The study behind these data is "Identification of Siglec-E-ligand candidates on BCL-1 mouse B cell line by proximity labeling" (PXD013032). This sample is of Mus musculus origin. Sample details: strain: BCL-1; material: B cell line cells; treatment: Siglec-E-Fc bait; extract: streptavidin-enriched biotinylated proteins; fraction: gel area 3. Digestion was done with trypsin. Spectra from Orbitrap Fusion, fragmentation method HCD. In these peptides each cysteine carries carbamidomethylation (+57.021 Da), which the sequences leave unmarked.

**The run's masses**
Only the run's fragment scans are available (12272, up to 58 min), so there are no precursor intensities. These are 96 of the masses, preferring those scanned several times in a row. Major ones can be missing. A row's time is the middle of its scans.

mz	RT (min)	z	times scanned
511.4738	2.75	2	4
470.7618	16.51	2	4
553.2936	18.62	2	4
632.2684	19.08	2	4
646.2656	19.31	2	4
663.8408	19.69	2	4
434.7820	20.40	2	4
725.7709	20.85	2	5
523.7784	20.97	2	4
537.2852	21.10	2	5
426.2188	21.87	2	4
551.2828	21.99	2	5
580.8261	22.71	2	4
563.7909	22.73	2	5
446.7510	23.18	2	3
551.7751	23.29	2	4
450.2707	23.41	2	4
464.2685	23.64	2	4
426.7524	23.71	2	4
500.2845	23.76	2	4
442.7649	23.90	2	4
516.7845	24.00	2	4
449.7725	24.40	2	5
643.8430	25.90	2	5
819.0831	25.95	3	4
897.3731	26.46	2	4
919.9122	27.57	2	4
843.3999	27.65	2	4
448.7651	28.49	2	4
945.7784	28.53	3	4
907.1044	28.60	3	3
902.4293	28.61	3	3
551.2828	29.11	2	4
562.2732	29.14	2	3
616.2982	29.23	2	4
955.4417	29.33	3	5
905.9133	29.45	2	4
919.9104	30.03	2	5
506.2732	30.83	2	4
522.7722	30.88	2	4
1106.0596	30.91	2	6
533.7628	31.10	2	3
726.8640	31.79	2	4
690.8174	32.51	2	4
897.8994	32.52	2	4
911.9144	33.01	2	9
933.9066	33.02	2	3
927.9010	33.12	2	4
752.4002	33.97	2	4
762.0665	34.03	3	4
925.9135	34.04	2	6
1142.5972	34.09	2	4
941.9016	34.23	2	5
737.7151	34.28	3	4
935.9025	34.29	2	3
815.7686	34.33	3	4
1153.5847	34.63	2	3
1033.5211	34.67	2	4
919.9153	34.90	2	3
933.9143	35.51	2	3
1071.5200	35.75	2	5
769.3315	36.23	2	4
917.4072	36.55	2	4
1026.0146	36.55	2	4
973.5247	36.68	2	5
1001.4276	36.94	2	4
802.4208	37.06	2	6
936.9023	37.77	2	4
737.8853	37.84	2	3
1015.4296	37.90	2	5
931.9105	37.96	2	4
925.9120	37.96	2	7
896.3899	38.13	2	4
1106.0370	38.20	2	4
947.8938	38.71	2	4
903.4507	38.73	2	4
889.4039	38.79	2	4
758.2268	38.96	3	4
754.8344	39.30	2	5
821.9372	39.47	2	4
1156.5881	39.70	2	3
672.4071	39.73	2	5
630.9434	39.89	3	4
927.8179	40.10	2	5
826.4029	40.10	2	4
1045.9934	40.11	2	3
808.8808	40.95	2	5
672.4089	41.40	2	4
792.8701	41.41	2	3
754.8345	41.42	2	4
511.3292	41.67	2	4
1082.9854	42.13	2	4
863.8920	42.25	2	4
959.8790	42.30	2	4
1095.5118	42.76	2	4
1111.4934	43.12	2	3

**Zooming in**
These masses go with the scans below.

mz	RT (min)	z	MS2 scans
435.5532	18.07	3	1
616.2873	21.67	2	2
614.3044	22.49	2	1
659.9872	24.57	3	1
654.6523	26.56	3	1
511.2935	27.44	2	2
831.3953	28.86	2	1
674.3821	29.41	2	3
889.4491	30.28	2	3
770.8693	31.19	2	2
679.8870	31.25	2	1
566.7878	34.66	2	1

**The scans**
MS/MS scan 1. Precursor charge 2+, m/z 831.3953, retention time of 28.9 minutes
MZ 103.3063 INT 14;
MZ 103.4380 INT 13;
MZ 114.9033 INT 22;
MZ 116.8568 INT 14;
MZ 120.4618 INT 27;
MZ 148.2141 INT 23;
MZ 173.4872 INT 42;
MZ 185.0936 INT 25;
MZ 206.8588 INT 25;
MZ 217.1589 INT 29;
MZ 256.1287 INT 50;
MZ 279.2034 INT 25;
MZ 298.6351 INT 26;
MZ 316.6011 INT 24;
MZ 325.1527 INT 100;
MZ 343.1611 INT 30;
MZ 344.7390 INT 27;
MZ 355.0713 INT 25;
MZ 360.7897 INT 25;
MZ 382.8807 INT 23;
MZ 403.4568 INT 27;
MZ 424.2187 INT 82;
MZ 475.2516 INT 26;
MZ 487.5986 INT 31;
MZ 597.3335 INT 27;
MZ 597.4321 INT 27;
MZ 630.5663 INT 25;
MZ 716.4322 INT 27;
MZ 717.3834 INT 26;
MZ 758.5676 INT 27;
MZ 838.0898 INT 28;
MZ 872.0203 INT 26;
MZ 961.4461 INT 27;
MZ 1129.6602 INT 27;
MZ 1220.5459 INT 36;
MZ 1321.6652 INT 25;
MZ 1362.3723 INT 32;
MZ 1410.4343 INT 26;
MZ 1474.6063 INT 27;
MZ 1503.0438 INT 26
Candidate: [Formyl]-GVASVCVEDWNNRK (confidence 40%)
What each peak is:
m/z 325.1527: b4-H2O
m/z 424.2187: b5-H2O
m/z 256.1287: b3
m/z 1220.5459: y9
m/z 343.1611: b4
m/z 961.4461: y7
m/z 717.3834: y5
m/z 185.0936: b2

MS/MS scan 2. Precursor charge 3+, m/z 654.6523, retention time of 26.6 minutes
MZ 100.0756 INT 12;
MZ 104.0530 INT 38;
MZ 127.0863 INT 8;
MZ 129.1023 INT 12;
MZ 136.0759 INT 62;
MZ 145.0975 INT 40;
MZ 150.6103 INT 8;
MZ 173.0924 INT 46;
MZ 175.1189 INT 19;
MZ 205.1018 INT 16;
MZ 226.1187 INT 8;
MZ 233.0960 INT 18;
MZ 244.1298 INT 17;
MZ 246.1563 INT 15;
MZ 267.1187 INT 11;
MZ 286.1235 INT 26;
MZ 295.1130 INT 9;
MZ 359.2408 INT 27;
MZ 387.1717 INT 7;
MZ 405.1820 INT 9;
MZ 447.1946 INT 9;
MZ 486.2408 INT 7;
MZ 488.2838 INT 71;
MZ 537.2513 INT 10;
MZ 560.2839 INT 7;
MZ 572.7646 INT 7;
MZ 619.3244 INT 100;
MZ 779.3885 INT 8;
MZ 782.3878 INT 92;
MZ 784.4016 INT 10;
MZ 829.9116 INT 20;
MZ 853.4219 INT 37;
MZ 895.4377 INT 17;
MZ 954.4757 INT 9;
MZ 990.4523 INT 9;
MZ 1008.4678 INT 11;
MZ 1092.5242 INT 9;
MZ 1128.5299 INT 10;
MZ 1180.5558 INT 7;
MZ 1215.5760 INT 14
Candidate: ATMTVDKSSSTAYMELAR (confidence 99%)
What each peak is:
m/z 619.3244: y5
m/z 782.3878: y6
m/z 488.2838: y4
m/z 136.0759: imm(Y)
m/z 173.0924: b2
m/z 145.0975: a2
m/z 104.0530: imm(M)
m/z 853.4219: y7
m/z 359.2408: y3
m/z 286.1235: b3-H2O
m/z 829.9116: y15++
m/z 175.1189: y1
m/z 233.0960: internal TM
m/z 895.4377: y16++
m/z 244.1298: internal DK
m/z 205.1018: internal TM-CO
m/z 246.1563: y2
m/z 1215.5760: y11
m/z 1008.4678: b10
m/z 267.1187: internal YM-CO
m/z 1128.5299: y10
m/z 447.1946: internal MTVD
m/z 405.1820: b4
m/z 954.4757: y8
m/z 990.4523: b10-H2O
m/z 295.1130: internal YM
m/z 779.3885: y14++
m/z 387.1717: b4-H2O
m/z 1180.5558: b12
m/z 486.2408: b5-H2O

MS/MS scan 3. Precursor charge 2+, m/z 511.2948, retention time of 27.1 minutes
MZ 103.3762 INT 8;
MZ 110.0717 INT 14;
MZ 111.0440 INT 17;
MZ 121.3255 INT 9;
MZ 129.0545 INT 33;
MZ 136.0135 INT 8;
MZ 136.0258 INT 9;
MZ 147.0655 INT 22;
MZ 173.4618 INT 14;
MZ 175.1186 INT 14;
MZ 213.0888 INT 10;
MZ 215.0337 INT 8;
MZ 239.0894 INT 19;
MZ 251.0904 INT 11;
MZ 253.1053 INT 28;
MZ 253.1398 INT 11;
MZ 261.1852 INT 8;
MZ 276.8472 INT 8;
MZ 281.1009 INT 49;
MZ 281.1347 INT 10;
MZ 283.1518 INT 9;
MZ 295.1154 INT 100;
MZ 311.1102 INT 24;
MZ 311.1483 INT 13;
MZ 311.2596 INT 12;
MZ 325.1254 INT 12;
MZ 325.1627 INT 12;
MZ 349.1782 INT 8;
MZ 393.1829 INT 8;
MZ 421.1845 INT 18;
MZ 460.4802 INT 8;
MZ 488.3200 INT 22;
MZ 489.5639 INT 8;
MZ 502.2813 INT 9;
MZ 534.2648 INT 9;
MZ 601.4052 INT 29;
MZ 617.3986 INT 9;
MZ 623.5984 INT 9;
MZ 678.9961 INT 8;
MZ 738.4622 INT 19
Candidate: S[Formyl]PAHLSLIR (confidence 45%); or [Formyl]-SPAHLSLIR (confidence 45%)
What each peak is, assuming the first:
m/z 601.4052: y5
m/z 488.3200: y4
m/z 738.4622: y6
m/z 421.1845: b4
m/z 175.1186: y1
m/z 110.0717: imm(H)
m/z 311.1483: b6++
m/z 213.0888: b2
m/z 502.2813: precursor-H2O++
m/z 534.2648: b5

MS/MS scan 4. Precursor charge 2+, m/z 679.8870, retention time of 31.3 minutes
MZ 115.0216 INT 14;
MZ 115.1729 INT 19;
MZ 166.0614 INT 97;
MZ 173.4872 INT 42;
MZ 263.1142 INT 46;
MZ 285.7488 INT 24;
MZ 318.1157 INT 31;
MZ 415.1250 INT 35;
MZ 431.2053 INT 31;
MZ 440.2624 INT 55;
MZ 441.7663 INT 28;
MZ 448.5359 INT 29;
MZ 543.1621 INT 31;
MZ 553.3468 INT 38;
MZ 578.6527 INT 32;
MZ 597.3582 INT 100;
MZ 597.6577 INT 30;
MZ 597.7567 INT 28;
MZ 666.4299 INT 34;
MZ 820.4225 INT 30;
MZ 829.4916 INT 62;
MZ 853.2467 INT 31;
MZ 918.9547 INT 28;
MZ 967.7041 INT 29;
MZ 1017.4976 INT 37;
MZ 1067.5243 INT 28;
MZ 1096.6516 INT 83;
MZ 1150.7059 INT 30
Candidate: [Formyl]-HPPAVYLLPPAR (confidence 70%)
What each peak is:
m/z 597.3582: y11++
m/z 166.0614: b1
m/z 1096.6516: y10
m/z 829.4916: y7
m/z 440.2624: y4
m/z 263.1142: b2
m/z 553.3468: y5
m/z 666.4299: y6
m/z 431.2053: b4

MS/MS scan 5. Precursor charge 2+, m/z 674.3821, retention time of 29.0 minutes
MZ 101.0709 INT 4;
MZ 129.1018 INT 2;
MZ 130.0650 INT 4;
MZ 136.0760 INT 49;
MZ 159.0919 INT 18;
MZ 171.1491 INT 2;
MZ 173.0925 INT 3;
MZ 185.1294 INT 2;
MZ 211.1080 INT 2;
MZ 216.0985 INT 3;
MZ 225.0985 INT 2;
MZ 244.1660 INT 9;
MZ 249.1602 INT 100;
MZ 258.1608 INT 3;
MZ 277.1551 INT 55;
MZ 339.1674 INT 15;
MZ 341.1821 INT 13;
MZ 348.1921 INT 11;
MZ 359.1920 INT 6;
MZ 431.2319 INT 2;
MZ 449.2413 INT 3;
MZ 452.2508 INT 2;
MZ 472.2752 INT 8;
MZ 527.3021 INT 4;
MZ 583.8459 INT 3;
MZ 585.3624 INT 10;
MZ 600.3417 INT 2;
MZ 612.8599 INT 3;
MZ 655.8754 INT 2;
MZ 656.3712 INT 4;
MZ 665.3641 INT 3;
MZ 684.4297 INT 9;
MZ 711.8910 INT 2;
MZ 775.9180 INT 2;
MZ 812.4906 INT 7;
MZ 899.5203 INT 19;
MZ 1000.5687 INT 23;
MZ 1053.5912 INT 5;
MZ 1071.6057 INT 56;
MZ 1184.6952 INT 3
Candidate: YLATSQVLLS[Formyl]PK (confidence 90%)
What each peak is:
m/z 249.1602: a2
m/z 1071.6057: y10
m/z 277.1551: b2
m/z 136.0760: imm(Y)
m/z 1000.5687: y9
m/z 899.5203: y8
m/z 341.1821: y3-H2O
m/z 348.1921: b3
m/z 585.3624: y5
m/z 684.4297: y6
m/z 244.1660: y2
m/z 472.2752: y4
m/z 812.4906: y7
m/z 359.1920: y3
m/z 1053.5912: y10-H2O
m/z 101.0709: imm(Q)
m/z 527.3021: y10-H2O++
m/z 1184.6952: y11
m/z 216.0985: internal SQ
m/z 449.2413: b4
m/z 583.8459: y11-H2O++
m/z 173.0925: internal AT
m/z 129.1018: y1-H2O
m/z 185.1294: internal LA
m/z 431.2319: b4-H2O

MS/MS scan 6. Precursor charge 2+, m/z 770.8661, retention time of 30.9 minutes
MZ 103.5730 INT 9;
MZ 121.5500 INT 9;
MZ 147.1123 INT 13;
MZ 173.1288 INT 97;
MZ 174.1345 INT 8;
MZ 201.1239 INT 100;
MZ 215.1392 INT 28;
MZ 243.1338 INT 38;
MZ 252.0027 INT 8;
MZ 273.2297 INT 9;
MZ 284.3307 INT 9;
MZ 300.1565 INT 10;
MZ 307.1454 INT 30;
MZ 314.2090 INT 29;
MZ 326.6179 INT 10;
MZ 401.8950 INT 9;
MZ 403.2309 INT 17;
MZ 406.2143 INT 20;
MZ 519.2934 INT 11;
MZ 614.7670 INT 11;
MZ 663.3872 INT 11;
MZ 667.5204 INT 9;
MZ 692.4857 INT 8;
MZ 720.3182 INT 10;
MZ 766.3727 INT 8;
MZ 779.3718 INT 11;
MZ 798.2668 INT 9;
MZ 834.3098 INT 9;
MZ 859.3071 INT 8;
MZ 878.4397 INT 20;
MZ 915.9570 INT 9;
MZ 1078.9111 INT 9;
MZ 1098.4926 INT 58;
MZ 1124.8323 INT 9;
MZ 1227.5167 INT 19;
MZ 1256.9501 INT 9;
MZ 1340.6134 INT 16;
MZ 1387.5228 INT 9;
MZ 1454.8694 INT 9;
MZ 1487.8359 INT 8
Candidate: SILEGS[Formyl]DEYLVCK (confidence 85%)
What each peak is:
m/z 201.1239: b2
m/z 173.1288: a2
m/z 1098.4926: y9
m/z 243.1338: internal LE
m/z 307.1454: y2
m/z 314.2090: b3
m/z 215.1392: internal LE-CO
m/z 406.2143: y3
m/z 1227.5167: y10
m/z 1340.6134: y11
m/z 147.1123: y1
m/z 519.2934: y4
m/z 300.1565: internal LEG
m/z 174.1345: a2 M+1

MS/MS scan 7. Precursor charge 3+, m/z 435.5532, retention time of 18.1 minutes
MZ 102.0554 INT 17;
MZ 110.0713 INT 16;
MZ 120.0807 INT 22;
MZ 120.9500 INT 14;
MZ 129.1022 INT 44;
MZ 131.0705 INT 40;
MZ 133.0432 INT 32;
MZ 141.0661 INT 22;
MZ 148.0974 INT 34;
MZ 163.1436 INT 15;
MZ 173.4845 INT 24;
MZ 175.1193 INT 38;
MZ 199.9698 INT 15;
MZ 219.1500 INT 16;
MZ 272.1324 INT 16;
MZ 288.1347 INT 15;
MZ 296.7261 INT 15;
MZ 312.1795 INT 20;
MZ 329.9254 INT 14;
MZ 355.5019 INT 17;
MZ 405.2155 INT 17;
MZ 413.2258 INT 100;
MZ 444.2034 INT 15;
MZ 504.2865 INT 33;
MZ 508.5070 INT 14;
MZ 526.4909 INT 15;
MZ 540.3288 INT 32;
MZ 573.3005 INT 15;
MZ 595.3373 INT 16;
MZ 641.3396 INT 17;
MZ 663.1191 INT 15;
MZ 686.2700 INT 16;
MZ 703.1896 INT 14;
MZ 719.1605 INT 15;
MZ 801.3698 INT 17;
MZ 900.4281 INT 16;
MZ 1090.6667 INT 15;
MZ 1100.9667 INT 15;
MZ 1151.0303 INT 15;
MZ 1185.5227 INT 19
Candidate: KEFVCT[Formyl]VTHR (confidence 85%)
What each peak is:
m/z 413.2258: y3
m/z 175.1193: y1
m/z 504.2865: b4
m/z 133.0432: imm(C(cam))
m/z 120.0807: imm(F)
m/z 312.1795: y2
m/z 801.3698: y6
m/z 102.0554: imm(E)
m/z 405.2155: b3
m/z 641.3396: y5
m/z 110.0713: imm(H)

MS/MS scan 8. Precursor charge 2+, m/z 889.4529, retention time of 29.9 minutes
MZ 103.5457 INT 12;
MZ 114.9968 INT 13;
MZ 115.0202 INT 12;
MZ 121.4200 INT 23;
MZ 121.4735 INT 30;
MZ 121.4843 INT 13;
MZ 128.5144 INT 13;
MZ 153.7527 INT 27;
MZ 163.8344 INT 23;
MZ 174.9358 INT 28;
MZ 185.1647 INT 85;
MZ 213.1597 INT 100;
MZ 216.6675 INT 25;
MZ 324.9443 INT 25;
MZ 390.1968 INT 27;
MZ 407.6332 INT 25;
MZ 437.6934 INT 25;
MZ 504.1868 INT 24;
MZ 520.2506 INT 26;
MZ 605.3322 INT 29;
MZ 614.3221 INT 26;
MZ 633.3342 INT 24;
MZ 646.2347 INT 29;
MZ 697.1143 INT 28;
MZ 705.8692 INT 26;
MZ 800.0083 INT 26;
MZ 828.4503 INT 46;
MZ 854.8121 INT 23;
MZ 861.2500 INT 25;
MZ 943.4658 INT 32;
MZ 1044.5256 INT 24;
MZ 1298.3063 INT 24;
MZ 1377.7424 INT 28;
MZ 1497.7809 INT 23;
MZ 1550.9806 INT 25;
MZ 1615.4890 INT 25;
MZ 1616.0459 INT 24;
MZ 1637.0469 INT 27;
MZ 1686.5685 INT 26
Candidate: LVESGFTTDPVT[Formyl]IENK (confidence 35%)
What each peak is:
m/z 213.1597: b2
m/z 185.1647: a2
m/z 828.4503: y7
m/z 943.4658: y8
m/z 605.3322: a6
m/z 390.1968: y3
m/z 614.3221: y5-H2O
m/z 1044.5256: y9
m/z 633.3342: b6

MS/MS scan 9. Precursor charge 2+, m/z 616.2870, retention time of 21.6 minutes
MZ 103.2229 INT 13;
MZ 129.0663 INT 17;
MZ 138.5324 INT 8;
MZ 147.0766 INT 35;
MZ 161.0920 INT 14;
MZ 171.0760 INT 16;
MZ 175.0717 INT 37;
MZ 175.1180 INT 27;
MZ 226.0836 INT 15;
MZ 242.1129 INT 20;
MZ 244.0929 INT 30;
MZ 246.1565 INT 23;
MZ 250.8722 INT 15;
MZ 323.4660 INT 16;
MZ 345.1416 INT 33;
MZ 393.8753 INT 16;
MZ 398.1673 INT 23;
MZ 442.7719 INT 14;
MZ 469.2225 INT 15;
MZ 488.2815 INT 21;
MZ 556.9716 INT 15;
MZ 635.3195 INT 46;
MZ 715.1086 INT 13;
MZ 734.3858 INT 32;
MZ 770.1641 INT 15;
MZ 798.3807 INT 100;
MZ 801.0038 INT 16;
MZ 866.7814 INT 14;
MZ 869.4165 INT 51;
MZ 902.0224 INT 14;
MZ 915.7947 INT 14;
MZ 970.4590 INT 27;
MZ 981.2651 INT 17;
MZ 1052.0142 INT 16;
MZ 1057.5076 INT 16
Against scan 2, this peptide measures about 730.38 Da lighter. The peaks in common include scan 2's y1, y2 and y4.
Candidate: SSSTAYM[Oxidation]ELAR (confidence 99%)
What each peak is:
m/z 798.3807: y6
m/z 869.4165: y7
m/z 635.3195: y5
m/z 175.0717: b2
m/z 147.0766: a2
m/z 345.1416: b4-H2O
m/z 734.3858: y6-CH4SO
m/z 244.0929: b3-H2O
m/z 970.4590: y8
m/z 175.1180: y1
m/z 246.1565: y2
m/z 488.2815: y4
m/z 1057.5076: y9

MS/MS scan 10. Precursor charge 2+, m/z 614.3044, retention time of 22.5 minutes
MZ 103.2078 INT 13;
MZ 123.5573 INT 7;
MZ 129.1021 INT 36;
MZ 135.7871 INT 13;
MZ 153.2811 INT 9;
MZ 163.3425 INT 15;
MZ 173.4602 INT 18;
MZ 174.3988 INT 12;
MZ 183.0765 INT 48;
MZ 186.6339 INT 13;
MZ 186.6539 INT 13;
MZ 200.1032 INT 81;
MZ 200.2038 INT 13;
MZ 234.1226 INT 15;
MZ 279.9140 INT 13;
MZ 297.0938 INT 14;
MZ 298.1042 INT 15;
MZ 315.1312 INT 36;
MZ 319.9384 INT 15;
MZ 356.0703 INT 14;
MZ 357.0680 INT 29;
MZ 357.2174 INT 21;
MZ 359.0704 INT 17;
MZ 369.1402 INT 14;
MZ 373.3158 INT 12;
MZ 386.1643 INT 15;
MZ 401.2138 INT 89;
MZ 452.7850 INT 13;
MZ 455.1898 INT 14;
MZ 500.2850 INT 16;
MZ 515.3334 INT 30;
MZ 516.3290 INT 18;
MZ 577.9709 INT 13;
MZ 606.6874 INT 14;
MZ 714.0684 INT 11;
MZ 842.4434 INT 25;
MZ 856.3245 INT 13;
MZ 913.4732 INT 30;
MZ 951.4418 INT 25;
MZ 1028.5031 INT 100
Candidate: AQDAS[Formyl]LNVPER (confidence 80%)
What each peak is:
m/z 1028.5031: y9
m/z 401.2138: y3
m/z 200.1032: b2
m/z 183.0765: b2-NH3
m/z 315.1312: b3
m/z 913.4732: y8
m/z 842.4434: y7
m/z 500.2850: y4
m/z 386.1643: b4
m/z 298.1042: b3-NH3
m/z 369.1402: b4-NH3

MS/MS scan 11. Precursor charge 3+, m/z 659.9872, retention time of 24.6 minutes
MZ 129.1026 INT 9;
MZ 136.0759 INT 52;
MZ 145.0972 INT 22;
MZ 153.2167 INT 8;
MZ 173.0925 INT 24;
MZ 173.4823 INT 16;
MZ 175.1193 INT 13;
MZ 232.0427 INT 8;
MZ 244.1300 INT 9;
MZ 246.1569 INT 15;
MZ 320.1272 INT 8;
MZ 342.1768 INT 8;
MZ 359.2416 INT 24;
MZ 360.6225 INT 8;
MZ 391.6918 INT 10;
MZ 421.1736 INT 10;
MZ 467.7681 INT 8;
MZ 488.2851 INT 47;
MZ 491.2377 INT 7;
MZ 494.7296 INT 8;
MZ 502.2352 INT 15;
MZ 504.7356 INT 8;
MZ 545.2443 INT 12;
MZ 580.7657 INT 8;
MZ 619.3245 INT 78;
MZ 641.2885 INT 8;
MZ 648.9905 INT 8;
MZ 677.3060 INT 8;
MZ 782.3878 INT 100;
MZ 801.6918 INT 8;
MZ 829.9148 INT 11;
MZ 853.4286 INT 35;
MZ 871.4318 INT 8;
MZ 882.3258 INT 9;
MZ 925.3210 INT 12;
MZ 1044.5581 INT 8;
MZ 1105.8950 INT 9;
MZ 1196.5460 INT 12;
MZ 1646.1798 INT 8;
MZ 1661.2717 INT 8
Compared with scan 2, the neutral mass is about 16.00 Da heavier. Shared peaks include that scan's y1, y2, y3, y4, y5, y6, y7 and y15++. Moved by the same mass: that scan's b12 to 1196.5460.
Candidate: ATM[Oxidation]TVDKSSSTAYMELAR (confidence 99%)
What each peak is:
m/z 782.3878: y6
m/z 619.3245: y5
m/z 136.0759: imm(Y)
m/z 488.2851: y4
m/z 853.4286: y7
m/z 359.2416: y3
m/z 173.0925: b2
m/z 145.0972: a2
m/z 502.2352: b5-H2O
m/z 246.1569: y2
m/z 175.1193: y1
m/z 1196.5460: b12
m/z 829.9148: y15++
m/z 421.1736: b4
m/z 391.6918: y6++
m/z 244.1300: internal DK
m/z 320.1272: b3

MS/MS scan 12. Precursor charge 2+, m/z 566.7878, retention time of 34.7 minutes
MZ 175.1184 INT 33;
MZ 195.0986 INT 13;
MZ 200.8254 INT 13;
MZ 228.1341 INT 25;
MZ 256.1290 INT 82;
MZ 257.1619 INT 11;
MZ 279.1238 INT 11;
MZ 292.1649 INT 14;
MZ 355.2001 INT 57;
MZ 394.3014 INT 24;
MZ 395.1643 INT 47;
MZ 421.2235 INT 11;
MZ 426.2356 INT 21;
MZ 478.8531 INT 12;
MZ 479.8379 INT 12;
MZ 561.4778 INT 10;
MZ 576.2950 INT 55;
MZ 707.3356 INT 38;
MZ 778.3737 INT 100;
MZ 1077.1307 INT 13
Candidate: [Formyl]-NLVAMGCLAR (confidence 85%)
What each peak is:
m/z 778.3737: y7
m/z 256.1290: b2
m/z 355.2001: b3
m/z 576.2950: y5
m/z 707.3356: y6
m/z 175.1184: y1
m/z 228.1341: a2
m/z 426.2356: b4

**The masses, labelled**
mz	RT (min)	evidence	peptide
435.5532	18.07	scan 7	KEFVCT[Formyl]VTHR
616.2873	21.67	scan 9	SSSTAYM[Oxidation]ELAR
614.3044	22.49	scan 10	AQDAS[Formyl]LNVPER (uncertain)
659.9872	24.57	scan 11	ATM[Oxidation]TVDKSSSTAYMELAR
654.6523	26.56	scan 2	ATMTVDKSSSTAYMELAR
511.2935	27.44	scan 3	S[Formyl]PAHLSLIR (site uncertain)
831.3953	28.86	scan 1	[Formyl]-GVASVCVEDWNNRK (only a guess)
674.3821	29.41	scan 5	YLATSQVLLS[Formyl]PK
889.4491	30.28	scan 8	LVESGFTTDPVT[Formyl]IENK (only a guess)
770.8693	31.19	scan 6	SILEGS[Formyl]DEYLVCK
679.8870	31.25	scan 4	[Formyl]-HPPAVYLLPPAR (uncertain)
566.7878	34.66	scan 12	[Formyl]-NLVAMGCLAR